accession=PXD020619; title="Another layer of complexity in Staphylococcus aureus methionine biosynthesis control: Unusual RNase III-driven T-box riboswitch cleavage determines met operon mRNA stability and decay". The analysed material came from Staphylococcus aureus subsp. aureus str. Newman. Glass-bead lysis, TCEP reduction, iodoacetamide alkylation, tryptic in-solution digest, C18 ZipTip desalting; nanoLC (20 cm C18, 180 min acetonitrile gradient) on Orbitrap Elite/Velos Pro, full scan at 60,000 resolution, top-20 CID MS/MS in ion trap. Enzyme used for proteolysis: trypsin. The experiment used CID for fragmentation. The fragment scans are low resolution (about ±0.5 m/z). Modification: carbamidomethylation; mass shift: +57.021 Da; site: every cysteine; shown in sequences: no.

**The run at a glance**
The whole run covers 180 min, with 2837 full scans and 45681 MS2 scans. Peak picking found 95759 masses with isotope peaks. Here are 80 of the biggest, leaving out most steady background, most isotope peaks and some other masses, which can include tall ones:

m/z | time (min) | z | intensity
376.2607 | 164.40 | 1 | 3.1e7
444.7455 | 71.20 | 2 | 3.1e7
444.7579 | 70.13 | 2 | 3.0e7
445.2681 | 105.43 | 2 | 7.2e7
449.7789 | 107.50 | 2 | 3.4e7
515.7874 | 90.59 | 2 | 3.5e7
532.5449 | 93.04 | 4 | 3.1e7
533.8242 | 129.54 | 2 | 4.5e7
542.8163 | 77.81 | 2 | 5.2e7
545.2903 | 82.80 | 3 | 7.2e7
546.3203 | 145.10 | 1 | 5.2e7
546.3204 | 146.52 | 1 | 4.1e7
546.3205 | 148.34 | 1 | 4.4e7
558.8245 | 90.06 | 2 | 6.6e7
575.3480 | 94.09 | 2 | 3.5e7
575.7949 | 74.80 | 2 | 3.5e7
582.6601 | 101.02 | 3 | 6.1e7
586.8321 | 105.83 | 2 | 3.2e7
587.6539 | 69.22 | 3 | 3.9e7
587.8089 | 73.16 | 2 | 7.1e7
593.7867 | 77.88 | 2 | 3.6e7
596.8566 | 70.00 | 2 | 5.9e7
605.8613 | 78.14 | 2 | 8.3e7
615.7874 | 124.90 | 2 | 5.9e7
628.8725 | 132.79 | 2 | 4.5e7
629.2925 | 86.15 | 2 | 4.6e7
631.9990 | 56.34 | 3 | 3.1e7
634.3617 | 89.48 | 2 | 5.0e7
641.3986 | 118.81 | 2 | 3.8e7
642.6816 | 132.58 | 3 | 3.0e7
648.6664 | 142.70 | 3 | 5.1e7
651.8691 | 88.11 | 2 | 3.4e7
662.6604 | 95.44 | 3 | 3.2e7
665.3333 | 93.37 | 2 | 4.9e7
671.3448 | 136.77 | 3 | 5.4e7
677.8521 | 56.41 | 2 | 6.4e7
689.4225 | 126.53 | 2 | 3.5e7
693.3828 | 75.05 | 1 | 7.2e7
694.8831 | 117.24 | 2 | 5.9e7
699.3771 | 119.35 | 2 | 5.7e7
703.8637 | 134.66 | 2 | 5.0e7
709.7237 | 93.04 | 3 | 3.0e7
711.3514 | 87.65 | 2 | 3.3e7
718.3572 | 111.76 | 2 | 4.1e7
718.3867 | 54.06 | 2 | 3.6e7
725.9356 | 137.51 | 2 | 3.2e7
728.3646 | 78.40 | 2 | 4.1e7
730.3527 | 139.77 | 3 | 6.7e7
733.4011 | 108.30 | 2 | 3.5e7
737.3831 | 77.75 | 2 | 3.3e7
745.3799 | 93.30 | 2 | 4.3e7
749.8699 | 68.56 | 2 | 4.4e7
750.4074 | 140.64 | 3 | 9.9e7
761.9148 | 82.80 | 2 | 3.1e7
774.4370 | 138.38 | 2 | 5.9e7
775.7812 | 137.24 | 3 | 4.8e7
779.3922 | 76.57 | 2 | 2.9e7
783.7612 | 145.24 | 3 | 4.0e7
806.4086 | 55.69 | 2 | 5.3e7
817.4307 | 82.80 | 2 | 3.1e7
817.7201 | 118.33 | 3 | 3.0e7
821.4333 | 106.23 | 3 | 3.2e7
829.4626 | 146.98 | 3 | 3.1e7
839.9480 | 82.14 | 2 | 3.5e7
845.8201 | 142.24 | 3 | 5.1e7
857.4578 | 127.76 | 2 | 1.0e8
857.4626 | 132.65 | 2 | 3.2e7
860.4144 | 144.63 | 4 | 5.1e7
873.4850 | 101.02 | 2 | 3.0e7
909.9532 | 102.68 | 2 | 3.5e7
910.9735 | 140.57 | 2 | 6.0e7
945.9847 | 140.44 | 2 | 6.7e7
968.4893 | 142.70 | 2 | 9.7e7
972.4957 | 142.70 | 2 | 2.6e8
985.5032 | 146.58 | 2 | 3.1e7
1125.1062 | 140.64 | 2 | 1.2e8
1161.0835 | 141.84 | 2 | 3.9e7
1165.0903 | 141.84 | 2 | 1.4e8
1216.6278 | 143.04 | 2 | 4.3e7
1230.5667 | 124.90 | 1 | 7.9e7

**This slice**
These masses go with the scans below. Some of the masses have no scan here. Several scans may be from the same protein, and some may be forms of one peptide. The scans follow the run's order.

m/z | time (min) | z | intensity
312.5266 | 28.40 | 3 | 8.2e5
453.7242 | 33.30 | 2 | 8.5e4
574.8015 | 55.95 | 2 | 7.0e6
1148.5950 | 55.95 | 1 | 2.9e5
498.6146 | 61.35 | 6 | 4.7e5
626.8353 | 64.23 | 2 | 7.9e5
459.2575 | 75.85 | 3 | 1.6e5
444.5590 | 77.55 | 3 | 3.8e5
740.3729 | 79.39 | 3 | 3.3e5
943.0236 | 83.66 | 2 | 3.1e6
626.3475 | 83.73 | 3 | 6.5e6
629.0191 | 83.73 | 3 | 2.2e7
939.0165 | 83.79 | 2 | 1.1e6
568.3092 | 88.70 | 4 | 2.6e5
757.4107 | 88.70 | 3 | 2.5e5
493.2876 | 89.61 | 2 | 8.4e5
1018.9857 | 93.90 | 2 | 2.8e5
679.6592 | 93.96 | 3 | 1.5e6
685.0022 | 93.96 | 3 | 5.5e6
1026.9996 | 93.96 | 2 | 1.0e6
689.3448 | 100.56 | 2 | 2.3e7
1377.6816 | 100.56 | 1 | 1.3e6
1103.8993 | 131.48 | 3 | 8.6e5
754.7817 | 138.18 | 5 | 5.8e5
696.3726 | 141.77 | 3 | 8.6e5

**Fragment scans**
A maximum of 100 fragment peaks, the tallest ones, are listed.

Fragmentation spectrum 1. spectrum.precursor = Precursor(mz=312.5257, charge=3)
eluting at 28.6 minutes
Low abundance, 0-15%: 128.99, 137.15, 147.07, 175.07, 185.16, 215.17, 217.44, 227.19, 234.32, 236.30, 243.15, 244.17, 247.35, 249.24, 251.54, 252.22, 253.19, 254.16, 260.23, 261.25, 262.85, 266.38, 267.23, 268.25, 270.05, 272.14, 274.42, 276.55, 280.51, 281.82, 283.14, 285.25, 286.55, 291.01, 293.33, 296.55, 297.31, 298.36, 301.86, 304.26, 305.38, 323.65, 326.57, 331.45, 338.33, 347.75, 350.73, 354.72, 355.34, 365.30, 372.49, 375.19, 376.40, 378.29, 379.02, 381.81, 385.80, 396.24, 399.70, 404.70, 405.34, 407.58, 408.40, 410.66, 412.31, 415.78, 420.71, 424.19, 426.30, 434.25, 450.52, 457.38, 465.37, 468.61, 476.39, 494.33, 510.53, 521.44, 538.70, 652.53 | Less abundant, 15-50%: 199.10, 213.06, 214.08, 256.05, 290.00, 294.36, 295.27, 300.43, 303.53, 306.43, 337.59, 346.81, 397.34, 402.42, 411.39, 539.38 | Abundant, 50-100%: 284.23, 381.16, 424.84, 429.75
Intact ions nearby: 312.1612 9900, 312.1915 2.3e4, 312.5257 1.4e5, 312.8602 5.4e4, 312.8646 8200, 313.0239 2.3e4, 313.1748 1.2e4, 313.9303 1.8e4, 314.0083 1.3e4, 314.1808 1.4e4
Fragment assignments:
y1 185.16
y2 284.23
y3 397.34
y3^2 199.10
y4^2 256.05
y6^2 381.16
y7^2 424.84
b2 175.07
b3 290.00
b4 426.30
b4^2 214.08
b5 539.38
a2 147.07
Sequence: SSDK[Label:13C(6)15N(2)]LIVR[Label:13C(6)15N(4)]
Estimated confidence: 99%
Not ruled out: n/a

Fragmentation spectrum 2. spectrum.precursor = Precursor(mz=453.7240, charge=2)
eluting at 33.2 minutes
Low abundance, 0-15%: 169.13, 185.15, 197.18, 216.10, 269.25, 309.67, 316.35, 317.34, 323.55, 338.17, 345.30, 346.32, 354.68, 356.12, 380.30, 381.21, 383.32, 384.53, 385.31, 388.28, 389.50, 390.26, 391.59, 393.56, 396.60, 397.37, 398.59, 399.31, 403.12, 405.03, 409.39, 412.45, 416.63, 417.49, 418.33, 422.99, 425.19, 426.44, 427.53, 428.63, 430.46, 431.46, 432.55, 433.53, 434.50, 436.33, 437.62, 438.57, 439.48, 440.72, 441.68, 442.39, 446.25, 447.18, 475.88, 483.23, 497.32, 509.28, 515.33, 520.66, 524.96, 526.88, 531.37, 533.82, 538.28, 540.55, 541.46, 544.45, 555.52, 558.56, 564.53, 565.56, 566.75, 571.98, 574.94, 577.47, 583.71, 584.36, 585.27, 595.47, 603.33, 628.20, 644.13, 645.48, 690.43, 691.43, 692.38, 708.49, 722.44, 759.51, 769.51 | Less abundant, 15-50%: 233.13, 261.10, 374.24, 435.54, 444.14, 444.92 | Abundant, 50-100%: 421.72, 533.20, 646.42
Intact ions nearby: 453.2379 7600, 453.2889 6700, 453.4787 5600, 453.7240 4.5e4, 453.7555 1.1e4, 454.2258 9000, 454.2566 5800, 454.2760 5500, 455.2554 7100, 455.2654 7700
Fragment assignments:
y1 185.15
y2 345.30
y3 446.25
y4 533.20
y5 646.42
y6 759.51
b2 261.10
b3 374.24
y4-H2O 515.33
a2 233.13
precursor-H2O^2 444.92
y3 13C 447.18
Sequence: M[Oxidation]ILSTCR[Label:13C(6)15N(4)]
Estimated confidence: 99%
Not ruled out: n/a

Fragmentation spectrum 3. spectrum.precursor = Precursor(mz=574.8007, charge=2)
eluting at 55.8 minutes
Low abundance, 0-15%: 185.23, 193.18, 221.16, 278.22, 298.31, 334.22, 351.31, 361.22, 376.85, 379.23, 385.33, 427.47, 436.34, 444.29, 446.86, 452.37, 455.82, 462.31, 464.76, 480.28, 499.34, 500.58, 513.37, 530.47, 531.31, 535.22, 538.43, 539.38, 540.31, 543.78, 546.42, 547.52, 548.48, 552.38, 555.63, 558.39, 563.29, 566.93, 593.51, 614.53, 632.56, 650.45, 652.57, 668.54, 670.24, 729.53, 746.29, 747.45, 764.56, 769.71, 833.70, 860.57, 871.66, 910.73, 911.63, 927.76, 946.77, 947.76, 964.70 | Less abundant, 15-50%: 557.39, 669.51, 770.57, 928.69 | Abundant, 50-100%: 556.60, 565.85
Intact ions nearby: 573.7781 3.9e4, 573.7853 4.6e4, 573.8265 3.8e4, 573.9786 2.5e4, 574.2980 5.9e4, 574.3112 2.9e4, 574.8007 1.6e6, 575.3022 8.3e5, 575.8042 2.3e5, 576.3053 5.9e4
Fragment assignments:
y2 298.31
y3 385.33
y4 499.34
y5 556.60
y6 669.51
y7 770.57
y8 871.66
y9 928.69
y10^2 546.42
b2 221.16
b3 278.22
b4 379.23
b5 480.28
b6 593.51
b7 650.45
b8 764.56
y5-NH3 539.38
y9-H2O 910.73
y9-H2O^2 455.82
b4-H2O 361.22
b5-H2O 462.31
b7-H2O 632.56
a2 193.18
precursor-H2O^2 565.85
Sequence: GYGTTLGNSLR[Label:13C(6)15N(4)]
Estimated confidence: 99%
Not ruled out: n/a

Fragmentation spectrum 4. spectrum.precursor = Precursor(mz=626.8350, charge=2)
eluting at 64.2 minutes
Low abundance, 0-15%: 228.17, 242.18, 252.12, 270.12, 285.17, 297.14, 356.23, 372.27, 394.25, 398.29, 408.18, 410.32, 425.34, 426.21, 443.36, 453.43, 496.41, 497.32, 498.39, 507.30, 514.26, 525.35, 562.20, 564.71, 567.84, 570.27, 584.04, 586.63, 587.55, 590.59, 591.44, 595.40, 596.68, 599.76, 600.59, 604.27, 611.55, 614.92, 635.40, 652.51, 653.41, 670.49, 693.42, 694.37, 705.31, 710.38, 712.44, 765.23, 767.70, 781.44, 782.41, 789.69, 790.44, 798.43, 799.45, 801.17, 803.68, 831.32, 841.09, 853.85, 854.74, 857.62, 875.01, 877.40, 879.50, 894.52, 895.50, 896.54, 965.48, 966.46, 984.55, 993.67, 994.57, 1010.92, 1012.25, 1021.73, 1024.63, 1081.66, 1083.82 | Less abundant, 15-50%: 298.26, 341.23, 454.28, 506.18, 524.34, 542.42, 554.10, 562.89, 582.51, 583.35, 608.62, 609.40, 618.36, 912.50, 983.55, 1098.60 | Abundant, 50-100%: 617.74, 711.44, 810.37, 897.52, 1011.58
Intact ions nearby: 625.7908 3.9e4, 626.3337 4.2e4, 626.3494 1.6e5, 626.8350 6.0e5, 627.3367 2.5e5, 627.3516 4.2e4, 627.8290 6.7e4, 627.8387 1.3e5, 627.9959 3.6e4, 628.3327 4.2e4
Fragment assignments:
y2 270.12
y3 341.23
y4 454.28
y5 583.35
y6 711.44
y7 810.37
y8 897.52
y9 1011.58
y10^2 562.89
y11^2 591.44
b3 242.18
b4 356.23
b5 443.36
b6 542.42
b7 670.49
b8 799.45
b9 912.50
b10 983.55
b11 1098.60
y6-H2O 693.42
y6-NH3 694.37
y8-H2O 879.50
y9-H2O^2 497.32
y11-H2O^2 582.51
b5-H2O 425.34
b6-H2O 524.34
b7-NH3 653.41
b8-H2O 781.44
b9-H2O 894.52
b9-NH3 895.50
b10-H2O 965.48
b10-NH3 966.46
precursor-H2O^2 617.74
y6 13C 712.44
b10 13C 984.55
Sequence: AGINSVQELADK[Label:13C(6)15N(2)]
Estimated confidence: 99%
Not ruled out: n/a

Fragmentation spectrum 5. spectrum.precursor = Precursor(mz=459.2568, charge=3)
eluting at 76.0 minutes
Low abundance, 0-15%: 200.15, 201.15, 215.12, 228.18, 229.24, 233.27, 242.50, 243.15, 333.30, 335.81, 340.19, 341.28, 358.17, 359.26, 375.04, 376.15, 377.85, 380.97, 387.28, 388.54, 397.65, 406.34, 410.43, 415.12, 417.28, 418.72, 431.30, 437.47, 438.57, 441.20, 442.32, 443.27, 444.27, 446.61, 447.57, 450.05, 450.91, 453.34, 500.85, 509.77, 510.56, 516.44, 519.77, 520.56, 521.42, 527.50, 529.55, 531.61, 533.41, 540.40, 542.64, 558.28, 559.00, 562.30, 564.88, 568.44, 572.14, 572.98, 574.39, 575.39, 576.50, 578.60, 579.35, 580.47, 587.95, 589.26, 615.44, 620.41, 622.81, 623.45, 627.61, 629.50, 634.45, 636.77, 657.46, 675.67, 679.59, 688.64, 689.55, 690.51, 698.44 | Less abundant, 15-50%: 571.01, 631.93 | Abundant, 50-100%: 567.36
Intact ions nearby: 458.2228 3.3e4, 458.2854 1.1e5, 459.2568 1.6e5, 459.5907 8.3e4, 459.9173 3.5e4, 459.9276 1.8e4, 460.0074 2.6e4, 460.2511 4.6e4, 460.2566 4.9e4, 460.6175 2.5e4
Fragment assignments:
y9^2 509.77
y10^2 567.36
y11^2 631.93
b2 243.15
b3 358.17
a2 215.12
Sequence: LEDLGLGLR[Label:13C(6)15N(4)]K[Label:13C(6)15N(2)]ED
Estimated confidence: 98%
Not ruled out: n/a

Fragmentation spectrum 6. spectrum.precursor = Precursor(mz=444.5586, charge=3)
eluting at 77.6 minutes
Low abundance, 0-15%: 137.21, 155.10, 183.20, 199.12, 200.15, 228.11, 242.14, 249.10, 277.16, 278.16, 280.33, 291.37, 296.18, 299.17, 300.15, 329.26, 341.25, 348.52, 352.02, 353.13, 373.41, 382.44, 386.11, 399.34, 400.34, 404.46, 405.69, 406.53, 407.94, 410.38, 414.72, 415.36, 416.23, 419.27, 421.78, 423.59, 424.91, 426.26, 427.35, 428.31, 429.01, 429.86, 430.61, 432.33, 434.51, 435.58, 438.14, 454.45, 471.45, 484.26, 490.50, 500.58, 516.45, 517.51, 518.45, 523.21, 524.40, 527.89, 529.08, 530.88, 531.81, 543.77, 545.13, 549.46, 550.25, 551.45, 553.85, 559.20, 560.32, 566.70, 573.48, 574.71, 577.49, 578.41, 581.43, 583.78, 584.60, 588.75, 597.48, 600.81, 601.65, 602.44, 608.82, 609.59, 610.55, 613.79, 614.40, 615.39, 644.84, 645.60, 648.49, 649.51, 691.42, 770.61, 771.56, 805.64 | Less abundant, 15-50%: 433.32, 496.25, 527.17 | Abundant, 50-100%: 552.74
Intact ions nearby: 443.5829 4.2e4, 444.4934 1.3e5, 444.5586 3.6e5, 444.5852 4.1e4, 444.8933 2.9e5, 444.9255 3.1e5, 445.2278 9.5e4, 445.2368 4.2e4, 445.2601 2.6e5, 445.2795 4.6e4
Fragment assignments:
y2 300.15
y6^2 414.72
y7^2 496.25
y8^2 552.74
b2 228.11
b3 341.25
a2 200.15
Sequence: NLIYHLYDDR[Label:13C(6)15N(4)]
Estimated confidence: 99%
Not ruled out: n/a

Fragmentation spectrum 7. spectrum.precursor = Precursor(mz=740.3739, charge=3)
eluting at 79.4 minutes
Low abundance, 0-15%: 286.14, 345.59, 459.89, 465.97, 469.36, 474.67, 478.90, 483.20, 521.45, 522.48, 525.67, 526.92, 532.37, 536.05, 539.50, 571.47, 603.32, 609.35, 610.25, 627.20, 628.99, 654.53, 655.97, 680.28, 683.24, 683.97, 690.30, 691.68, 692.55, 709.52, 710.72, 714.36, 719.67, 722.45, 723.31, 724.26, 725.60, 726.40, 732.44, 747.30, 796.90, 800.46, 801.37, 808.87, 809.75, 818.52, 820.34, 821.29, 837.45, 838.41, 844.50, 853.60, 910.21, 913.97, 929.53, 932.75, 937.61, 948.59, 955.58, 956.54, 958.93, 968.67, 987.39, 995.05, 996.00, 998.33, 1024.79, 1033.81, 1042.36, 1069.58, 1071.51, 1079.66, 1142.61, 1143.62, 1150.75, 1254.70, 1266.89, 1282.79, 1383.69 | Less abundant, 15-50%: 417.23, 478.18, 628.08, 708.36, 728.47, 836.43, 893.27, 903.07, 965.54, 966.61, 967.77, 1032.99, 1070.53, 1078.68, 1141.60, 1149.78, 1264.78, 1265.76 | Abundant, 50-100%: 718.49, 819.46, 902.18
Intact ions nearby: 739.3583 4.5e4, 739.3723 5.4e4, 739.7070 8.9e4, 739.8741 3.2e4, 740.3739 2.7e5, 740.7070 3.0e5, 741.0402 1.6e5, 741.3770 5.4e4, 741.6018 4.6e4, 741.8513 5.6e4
Fragment assignments:
y2 286.14
y3 417.23
y4 532.37
y5 603.32
y6 732.44
y7 819.46
y8 955.58
y8^2 478.18
y9 1070.53
y10 1141.60
y10^2 571.47
y11 1254.70
y11^2 628.08
y12 1383.69
b5 522.48
b6 609.35
b7 708.36
b8 836.43
b9 965.54
b9^2 483.20
b10 1078.68
b11 1149.78
b12 1264.78
b15^2 808.87
b16^2 844.50
b17^2 902.18
b18^2 967.77
b19^2 1032.99
y6-H2O 714.36
b8-H2O 818.52
b17-H2O^2 893.27
b6 13C 610.25
b7 13C 709.52
y7 13C 820.34
b8 13C 837.45
b9 13C 966.61
y9 13C 1071.51
b10 13C 1079.66
y10 13C 1142.61
b11 13C 1150.75
b12 13C 1265.76
Sequence: R[Label:13C(6)15N(4)]AGINSVQELADK[Label:13C(6)15N(2)]SEADMMK[Label:13C(6)15N(2)]
Estimated confidence: 99%
Not ruled out: n/a

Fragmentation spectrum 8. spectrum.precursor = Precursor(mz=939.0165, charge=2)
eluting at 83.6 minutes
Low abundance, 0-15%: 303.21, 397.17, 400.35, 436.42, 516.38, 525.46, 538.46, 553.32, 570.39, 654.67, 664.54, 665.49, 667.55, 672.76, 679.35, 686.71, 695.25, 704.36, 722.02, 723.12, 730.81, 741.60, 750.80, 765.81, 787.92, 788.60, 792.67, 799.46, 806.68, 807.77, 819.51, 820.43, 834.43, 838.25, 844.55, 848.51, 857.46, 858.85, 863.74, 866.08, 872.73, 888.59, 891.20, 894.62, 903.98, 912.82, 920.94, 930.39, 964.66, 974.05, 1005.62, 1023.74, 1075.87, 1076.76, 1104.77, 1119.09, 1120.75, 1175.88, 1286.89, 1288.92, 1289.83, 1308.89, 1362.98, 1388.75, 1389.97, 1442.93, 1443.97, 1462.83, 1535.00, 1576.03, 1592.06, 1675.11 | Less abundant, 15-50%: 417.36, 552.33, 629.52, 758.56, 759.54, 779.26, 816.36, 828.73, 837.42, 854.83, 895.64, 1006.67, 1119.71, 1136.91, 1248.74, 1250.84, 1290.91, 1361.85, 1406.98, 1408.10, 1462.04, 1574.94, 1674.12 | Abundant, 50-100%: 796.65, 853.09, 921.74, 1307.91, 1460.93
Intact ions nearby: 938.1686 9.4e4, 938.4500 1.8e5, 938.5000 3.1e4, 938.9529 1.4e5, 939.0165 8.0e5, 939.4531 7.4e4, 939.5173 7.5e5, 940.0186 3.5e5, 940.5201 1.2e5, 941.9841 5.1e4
Fragment assignments:
y3 303.21
y4 417.36
y5 516.38
y6 629.52
y7 758.56
y8 895.64
y9 1023.74
y10 1136.91
y11 1250.84
y12 1307.91
y12^2 654.67
y13 1406.98
y14 1535.00
y15 1592.06
y15^2 796.65
y16^2 853.09
b6 570.39
b8 741.60
b11 1119.71
b12 1248.74
b13 1361.85
b14 1460.93
b15 1574.94
b16 1674.12
b17^2 866.08
y4-NH3 400.35
y9-NH3 1006.67
y12-H2O 1289.83
b10-H2O 964.66
b14-H2O 1442.93
precursor-H2O^2 930.39
b11 13C 1120.75
y12 13C 1308.89
b13 13C 1362.98
y13 13C 1408.10
b14 13C 1462.04
b15 13C 1576.03
b16 13C 1675.11
Sequence: ATIGQVGNLQHELVNVGK
Estimated confidence: 99%
Not ruled out: n/a

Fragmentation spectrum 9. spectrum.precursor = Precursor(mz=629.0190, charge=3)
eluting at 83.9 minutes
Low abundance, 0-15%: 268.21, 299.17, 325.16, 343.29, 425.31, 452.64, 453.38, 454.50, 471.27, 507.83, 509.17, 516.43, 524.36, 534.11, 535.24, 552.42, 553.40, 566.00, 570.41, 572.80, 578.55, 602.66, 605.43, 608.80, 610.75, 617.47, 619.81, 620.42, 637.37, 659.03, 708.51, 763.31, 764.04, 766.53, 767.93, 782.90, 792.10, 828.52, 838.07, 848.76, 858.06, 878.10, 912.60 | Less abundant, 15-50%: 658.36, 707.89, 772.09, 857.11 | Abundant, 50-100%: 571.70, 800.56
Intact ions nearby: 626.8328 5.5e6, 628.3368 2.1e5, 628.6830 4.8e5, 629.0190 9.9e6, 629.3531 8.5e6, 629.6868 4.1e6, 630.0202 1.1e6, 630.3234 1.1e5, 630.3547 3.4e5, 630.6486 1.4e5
Against scan 8, the neutral mass is about 8.02 Da heavier. The peaks in common include scan 8's b6. Shifted by that mass, divided by the ion's charge: scan 8's y7 to 766.53, y12^2 to 658.36, y15^2 to 800.56, y16^2 to 857.11.
Fragment assignments:
y7 766.53
y9^2 516.43
y12^2 658.36
y13^2 707.89
y14^2 772.09
y15^2 800.56
y16^2 857.11
y16^3 571.70
b5 471.27
b6 570.41
b3-H2O 268.21
Sequence: ATIGQVGNLQHELVNVGK[Label:13C(6)15N(2)]
Estimated confidence: 99%
Not ruled out: n/a

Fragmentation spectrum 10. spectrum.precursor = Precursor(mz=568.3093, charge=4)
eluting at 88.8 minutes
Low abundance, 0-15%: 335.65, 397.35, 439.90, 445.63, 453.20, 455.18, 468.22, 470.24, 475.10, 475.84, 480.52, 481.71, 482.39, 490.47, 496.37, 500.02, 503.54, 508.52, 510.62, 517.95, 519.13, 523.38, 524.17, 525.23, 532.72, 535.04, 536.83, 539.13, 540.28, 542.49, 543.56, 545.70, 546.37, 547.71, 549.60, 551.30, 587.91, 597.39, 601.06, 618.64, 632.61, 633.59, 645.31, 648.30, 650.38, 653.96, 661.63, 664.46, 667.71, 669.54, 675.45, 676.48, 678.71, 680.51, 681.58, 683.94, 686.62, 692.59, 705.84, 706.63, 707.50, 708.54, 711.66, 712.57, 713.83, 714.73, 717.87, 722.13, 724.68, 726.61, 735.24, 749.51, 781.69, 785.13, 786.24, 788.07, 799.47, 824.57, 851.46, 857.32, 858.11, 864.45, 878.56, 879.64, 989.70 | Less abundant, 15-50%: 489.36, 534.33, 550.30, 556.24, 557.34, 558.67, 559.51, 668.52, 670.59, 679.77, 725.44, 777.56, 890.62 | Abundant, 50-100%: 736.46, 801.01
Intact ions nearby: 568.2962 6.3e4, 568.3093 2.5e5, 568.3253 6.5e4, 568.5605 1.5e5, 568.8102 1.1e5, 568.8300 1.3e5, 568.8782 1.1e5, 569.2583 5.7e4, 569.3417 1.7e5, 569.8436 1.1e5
Fragment assignments:
y4 470.24
y5 557.34
y6 670.59
y7 799.47
y12^2 711.66
b12^2 736.46
b13^2 801.01
Sequence: MIEIEK[Label:13C(6)15N(2)]PR[Label:13C(6)15N(4)]IETIEISEDAK[Label:13C(6)15N(2)]
Estimated confidence: 99%
Not ruled out: n/a

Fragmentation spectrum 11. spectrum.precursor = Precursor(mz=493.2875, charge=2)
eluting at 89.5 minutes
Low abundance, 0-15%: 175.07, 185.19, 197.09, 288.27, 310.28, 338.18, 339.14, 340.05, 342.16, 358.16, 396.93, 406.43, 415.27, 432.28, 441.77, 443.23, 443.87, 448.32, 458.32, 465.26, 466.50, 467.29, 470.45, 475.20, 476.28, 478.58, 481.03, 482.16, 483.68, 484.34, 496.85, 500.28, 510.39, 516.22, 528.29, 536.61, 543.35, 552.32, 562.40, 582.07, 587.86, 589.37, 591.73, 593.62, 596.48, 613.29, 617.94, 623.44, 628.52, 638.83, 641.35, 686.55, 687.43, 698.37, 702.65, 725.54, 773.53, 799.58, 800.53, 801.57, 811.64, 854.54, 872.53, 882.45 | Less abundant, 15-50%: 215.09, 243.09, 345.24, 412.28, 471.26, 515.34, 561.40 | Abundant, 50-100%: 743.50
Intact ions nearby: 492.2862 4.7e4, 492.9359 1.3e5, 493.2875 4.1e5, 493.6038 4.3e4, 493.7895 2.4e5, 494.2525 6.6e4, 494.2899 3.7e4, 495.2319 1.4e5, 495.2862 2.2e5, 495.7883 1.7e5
Fragment assignments:
y3 345.24
y4 458.32
y5 515.34
y6 628.52
y7 743.50
y8 872.53
b2 243.09
b3 358.16
b4 471.26
b5 528.29
b6 641.35
b3-H2O 340.05
b5-H2O 510.39
b6-H2O 623.44
a2 215.09
a4 443.23
precursor-H2O^2 484.34
y5 13C 516.22
Sequence: LEDLGLGLR
Estimated confidence: 99%
Not ruled out: n/a

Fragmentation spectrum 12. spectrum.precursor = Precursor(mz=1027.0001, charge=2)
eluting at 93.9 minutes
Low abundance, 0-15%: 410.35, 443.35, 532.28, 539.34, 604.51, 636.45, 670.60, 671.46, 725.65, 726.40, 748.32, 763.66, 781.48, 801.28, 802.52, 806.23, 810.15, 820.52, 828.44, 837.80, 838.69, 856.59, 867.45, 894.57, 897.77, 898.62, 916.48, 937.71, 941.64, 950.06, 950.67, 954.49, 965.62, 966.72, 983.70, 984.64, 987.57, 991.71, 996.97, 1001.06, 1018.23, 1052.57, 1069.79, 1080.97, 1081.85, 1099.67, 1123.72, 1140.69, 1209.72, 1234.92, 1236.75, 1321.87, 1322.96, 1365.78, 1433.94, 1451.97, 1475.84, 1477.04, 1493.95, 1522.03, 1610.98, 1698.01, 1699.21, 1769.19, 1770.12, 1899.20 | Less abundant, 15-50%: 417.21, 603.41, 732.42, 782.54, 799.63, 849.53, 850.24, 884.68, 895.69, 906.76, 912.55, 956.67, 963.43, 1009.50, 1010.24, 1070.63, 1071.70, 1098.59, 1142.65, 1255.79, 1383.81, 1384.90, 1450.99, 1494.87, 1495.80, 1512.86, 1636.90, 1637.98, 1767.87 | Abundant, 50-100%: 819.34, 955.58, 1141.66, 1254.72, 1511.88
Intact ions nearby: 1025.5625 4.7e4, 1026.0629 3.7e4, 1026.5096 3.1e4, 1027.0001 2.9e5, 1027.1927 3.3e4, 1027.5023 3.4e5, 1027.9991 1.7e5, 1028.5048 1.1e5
Compared with scan 4, this peptide measures about 800.33 Da heavier. Shared peaks include scan 4's b5, b7, b8, b9, b10 and b11. Shifted by that mass: scan 4's y2 to 1070.63 (y9 here), y3 to 1141.66 (y10 here), y4 to 1254.72 (y11 here), y5 to 1383.81 (y12 here), y6 to 1511.88 (y13 here).
Fragment assignments:
y3 417.21
y4 532.28
y5 603.41
y6 732.42
y7 819.34
y8 955.58
y9 1070.63
y10 1141.66
y11 1254.72
y12 1383.81
y13 1511.88
y14 1610.98
y14^2 806.23
y15 1698.01
y15^2 849.53
y16^2 906.76
y18^2 991.71
b5 443.35
b7 670.60
b8 799.63
b9 912.55
b10 983.70
b11 1098.59
b13 1321.87
b16 1636.90
b17 1767.87
b18^2 950.06
y9-H2O 1052.57
y10-H2O 1123.72
y11-H2O 1236.75
y12-H2O 1365.78
b8-H2O 781.48
b8-NH3 782.54
b9-H2O 894.57
b10-H2O 965.62
b14-NH3 1433.94
b17^2 or a9 884.68
precursor-H2O^2 1018.23
y5 13C 604.51
y7 13C 820.52
y8 13C 956.67
b10 13C 984.64
y9 13C 1071.70
b11 13C 1099.67
y10 13C 1142.65
y11 13C 1255.79
b13 13C 1322.96
y12 13C 1384.90
y13 13C 1512.86
b16 13C 1637.98
y15 13C 1699.21
Sequence: AGINSVQELADK[Label:13C(6)15N(2)]SEADMMK[Label:13C(6)15N(2)]
Estimated confidence: 99%
Not ruled out: n/a

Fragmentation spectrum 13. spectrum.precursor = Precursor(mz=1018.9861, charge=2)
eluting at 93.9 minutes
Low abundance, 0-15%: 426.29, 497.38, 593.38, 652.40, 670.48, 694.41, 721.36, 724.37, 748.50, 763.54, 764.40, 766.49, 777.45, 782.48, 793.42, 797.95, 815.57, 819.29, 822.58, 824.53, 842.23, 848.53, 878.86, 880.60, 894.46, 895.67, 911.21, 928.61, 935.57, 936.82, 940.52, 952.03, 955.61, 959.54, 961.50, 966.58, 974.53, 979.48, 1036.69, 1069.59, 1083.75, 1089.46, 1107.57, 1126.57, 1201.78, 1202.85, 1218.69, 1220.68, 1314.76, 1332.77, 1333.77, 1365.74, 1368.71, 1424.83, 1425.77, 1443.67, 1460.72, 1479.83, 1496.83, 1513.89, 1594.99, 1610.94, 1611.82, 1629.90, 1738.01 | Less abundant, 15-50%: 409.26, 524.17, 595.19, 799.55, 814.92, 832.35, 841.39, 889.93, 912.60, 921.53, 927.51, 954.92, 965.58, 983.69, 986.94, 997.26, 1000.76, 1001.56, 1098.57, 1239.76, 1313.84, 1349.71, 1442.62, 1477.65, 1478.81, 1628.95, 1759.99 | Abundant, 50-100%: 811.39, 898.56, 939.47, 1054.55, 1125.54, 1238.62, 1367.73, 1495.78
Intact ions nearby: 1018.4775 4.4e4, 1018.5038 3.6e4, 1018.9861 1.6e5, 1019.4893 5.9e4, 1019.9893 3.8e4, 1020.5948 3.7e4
Against scan 12, the neutral mass is about 16.03 Da lighter. Shared peaks include that scan's b7, b8, b9 and b11. Shifted by that mass: scan 12's y8 to 939.47, y9 to 1054.55, y10 to 1125.54, y11 to 1238.62, y12 to 1367.73.
Fragment assignments:
y3 409.26
y4 524.17
y5 595.19
y6 724.37
y7 811.39
y8 939.47
y9 1054.55
y10 1125.54
y11 1238.62
y12 1367.73
y13 1495.78
y14 1594.99
y14^2 797.95
y16^2 898.56
b7 670.48
b8 799.55
b9 912.60
b11 1098.57
b13 1313.84
b14 1442.62
b15 1513.89
b16 1628.95
b17 1759.99
y7-H2O 793.42
y8-H2O 921.53
y10-H2O 1107.57
y11-H2O 1220.68
y12-H2O 1349.71
b5-NH3 426.29
b7-H2O 652.40
b8-NH3 782.48
b9-H2O 894.46
b10-H2O 965.58
b14-H2O 1424.83
b14-NH3 1425.77
b16-H2O 1610.94
b10 or y18^2 983.69
y8 13C 940.52
y10 13C 1126.57
y11 13C 1239.76
b13 13C 1314.76
y12 13C 1368.71
b14 13C 1443.67
b16 13C 1629.90
Sequence: AGINSVQELADKSEADMMK
Estimated confidence: 99%
Not ruled out: n/a

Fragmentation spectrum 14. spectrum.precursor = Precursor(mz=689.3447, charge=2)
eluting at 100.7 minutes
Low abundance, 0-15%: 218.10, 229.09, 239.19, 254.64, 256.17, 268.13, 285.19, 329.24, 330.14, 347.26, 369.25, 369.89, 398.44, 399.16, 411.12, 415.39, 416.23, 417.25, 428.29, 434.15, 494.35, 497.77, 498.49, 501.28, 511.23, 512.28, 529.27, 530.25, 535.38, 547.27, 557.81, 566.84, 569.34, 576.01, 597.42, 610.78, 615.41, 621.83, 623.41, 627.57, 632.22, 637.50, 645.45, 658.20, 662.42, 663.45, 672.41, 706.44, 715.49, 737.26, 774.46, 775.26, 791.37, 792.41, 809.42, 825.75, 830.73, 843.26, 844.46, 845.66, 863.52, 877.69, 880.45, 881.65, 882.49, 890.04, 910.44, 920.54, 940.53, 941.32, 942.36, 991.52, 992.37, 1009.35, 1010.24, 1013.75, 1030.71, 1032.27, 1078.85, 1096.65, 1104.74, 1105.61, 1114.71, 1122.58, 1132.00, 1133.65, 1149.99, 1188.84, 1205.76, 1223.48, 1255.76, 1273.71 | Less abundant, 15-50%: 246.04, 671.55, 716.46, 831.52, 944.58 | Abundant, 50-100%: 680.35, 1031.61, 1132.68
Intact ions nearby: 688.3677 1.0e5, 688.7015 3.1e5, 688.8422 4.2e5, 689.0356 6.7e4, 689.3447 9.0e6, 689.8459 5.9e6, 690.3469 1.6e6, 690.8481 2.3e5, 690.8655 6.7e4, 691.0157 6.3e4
Fragment assignments:
y3 369.25
y4 498.49
y5 569.34
y6 716.46
y7 831.52
y8 944.58
y9 1031.61
y10 1132.68
b2 246.04
b3 347.26
b4 434.15
b5 547.27
b6 662.42
b7 809.42
b8 880.45
b9 1009.35
b10 1122.58
b11 1223.48
y10-H2O 1114.71
y10-H2O^2 557.81
b2-NH3 229.09
b3-H2O 329.24
b4-H2O 416.23
b5-H2O 529.27
b7-H2O 791.37
b9-H2O 991.52
a2 218.10
precursor-H2O^2 680.35
b6 13C 663.45
b9 13C 1010.24
y10 13C 1133.65
Sequence: NMTSLDFAEITK[Label:13C(6)15N(2)]
Estimated confidence: 99%
Not ruled out: n/a

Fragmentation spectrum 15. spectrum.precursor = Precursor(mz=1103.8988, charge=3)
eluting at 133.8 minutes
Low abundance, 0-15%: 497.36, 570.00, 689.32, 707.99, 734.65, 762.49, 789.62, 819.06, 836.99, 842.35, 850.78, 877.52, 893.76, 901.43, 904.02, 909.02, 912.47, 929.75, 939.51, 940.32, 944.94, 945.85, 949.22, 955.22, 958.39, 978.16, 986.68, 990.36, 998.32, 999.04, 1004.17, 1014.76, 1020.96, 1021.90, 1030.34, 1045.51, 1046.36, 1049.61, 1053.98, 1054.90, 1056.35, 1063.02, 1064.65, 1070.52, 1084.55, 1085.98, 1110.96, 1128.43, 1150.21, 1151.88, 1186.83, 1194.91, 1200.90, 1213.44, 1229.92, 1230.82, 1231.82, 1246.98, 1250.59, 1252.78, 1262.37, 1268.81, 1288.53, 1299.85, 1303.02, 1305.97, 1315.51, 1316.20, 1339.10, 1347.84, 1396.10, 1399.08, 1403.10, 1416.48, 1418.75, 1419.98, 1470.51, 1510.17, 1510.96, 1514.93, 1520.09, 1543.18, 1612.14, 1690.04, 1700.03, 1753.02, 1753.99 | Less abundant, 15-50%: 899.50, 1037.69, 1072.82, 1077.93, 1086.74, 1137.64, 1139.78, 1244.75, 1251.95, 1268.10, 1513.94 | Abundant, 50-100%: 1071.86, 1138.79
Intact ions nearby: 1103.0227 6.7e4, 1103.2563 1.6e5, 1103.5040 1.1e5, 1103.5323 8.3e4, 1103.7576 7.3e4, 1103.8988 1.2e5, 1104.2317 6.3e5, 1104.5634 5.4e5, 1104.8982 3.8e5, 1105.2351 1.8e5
Fragment assignments:
y10 1037.69
y11 1138.79
y11^2 570.00
y12 1251.95
b11 1186.83
b12 1299.85
b13^2 707.99
b14 1513.94
b15 1700.03
b15^2 850.78
b16^2 901.43
b18^2 986.68
b19^2 1030.34
b20^2 1086.74
b20-H2O^2 1077.93
b21-H2O^2 1128.43
y11 13C 1139.78
y12 13C 1252.78
b14 13C 1514.93
Sequence: VGQSSDFDK[Label:13C(6)15N(2)]LTLDVWTNGSITPQESVSLAAK[Label:13C(6)15N(2)]
Estimated confidence: 99%
Not ruled out: n/a

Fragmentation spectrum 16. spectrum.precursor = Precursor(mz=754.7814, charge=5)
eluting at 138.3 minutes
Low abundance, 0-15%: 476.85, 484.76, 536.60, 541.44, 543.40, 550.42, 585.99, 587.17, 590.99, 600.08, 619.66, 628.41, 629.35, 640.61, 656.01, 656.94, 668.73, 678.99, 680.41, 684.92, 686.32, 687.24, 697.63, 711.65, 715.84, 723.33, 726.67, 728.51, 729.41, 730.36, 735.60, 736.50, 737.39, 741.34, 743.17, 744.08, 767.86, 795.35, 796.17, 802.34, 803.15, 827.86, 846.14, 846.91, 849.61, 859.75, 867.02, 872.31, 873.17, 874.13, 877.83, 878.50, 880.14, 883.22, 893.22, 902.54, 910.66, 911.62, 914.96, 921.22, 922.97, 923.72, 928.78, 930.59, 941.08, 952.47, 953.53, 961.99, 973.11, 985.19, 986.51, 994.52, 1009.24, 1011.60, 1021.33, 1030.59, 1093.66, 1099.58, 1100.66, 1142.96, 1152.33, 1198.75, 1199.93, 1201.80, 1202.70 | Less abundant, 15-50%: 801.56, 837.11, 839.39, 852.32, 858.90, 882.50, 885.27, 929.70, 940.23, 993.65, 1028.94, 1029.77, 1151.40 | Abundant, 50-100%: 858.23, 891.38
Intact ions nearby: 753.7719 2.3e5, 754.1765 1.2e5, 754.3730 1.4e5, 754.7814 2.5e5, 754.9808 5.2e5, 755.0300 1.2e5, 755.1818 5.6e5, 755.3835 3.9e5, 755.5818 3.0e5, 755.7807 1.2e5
Fragment assignments:
y13^2 837.11
y15^2 929.70
y17^2 1028.94
y18^2 1093.66
y19^2 1151.40
y20^2 1201.80
y20^3 801.56
y22^3 858.23
y23^3 891.38
y24^3 940.23
b7 839.39
b8 952.47
b9 1099.58
b9^2 550.42
b10 1198.75
y16^2 or b26^3 993.65
b8 13C 953.53
b9 13C 1100.66
b10 13C 1199.93
Sequence: IMTEHLNIFVGLTDEAQNAEIMIEK[Label:13C(6)15N(2)]EEDQK[Label:13C(6)15N(2)]EK[Label:13C(6)15N(2)]
Estimated confidence: 90%
Not ruled out: n/a

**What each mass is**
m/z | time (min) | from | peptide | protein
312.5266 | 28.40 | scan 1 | SSDK[Label:13C(6)15N(2)]LIVR[Label:13C(6)15N(4)] | rplB
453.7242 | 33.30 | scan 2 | M[Oxidation]ILSTCR[Label:13C(6)15N(4)] | rplB
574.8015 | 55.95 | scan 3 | GYGTTLGNSLR[Label:13C(6)15N(4)] | rpoA
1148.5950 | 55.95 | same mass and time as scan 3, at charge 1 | GYGTTLGNSLR[Label:13C(6)15N(4)] | rpoA
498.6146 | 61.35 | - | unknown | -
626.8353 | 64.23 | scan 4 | AGINSVQELADK[Label:13C(6)15N(2)] | rpoA
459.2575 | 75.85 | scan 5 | LEDLGLGLR[Label:13C(6)15N(4)]K[Label:13C(6)15N(2)]ED | rpoA
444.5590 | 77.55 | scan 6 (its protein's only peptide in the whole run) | NLIYHLYDDR[Label:13C(6)15N(4)] | DUF3885 domain-containing protein (A0A0H3K9W1) (rests on one peptide)
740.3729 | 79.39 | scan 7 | R[Label:13C(6)15N(4)]AGINSVQELADK[Label:13C(6)15N(2)]SEADMMK[Label:13C(6)15N(2)] | rpoA
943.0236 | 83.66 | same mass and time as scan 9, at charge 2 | ATIGQVGNLQHELVNVGK[Label:13C(6)15N(2)] | rplB
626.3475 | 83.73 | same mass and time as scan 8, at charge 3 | ATIGQVGNLQHELVNVGK | rplB
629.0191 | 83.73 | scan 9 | ATIGQVGNLQHELVNVGK[Label:13C(6)15N(2)] | rplB
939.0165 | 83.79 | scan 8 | ATIGQVGNLQHELVNVGK | rplB
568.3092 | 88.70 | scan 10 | MIEIEK[Label:13C(6)15N(2)]PR[Label:13C(6)15N(4)]IETIEISEDAK[Label:13C(6)15N(2)] | rpoA
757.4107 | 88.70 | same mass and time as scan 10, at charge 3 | MIEIEK[Label:13C(6)15N(2)]PR[Label:13C(6)15N(4)]IETIEISEDAK[Label:13C(6)15N(2)] | rpoA
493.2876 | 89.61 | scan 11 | LEDLGLGLR | rpoA
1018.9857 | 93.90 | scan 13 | AGINSVQELADKSEADMMK | rpoA
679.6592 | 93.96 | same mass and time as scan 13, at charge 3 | AGINSVQELADKSEADMMK | rpoA
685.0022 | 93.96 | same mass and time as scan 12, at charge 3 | AGINSVQELADK[Label:13C(6)15N(2)]SEADMMK[Label:13C(6)15N(2)] | rpoA
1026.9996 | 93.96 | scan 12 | AGINSVQELADK[Label:13C(6)15N(2)]SEADMMK[Label:13C(6)15N(2)] | rpoA
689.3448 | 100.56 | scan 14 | NMTSLDFAEITK[Label:13C(6)15N(2)] | rplB
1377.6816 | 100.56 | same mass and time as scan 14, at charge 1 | NMTSLDFAEITK[Label:13C(6)15N(2)] | rplB
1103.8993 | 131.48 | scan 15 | VGQSSDFDK[Label:13C(6)15N(2)]LTLDVWTNGSITPQESVSLAAK[Label:13C(6)15N(2)] | rpoA
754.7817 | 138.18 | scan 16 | IMTEHLNIFVGLTDEAQNAEIMIEK[Label:13C(6)15N(2)]EEDQK[Label:13C(6)15N(2)]EK[Label:13C(6)15N(2)] | rpoA
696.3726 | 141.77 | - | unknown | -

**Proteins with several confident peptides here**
- Scans 1, 2, 8, 9 and 14: 4 peptides of Large ribosomal subunit protein uL2 (rplB, A6QJ89). These scans cover residues 15-26, 183-207 and 265-272 of its 277 residues.
- Scans 3, 4, 5, 7, 10, 11, 12, 13, 15 and 16: 9 peptides of DNA-directed RNA polymerase subunit alpha (rpoA, A6QJ66). These scans cover residues 1-19, 31-41, 185-247, 268-287 and 303-314 of its 314 residues.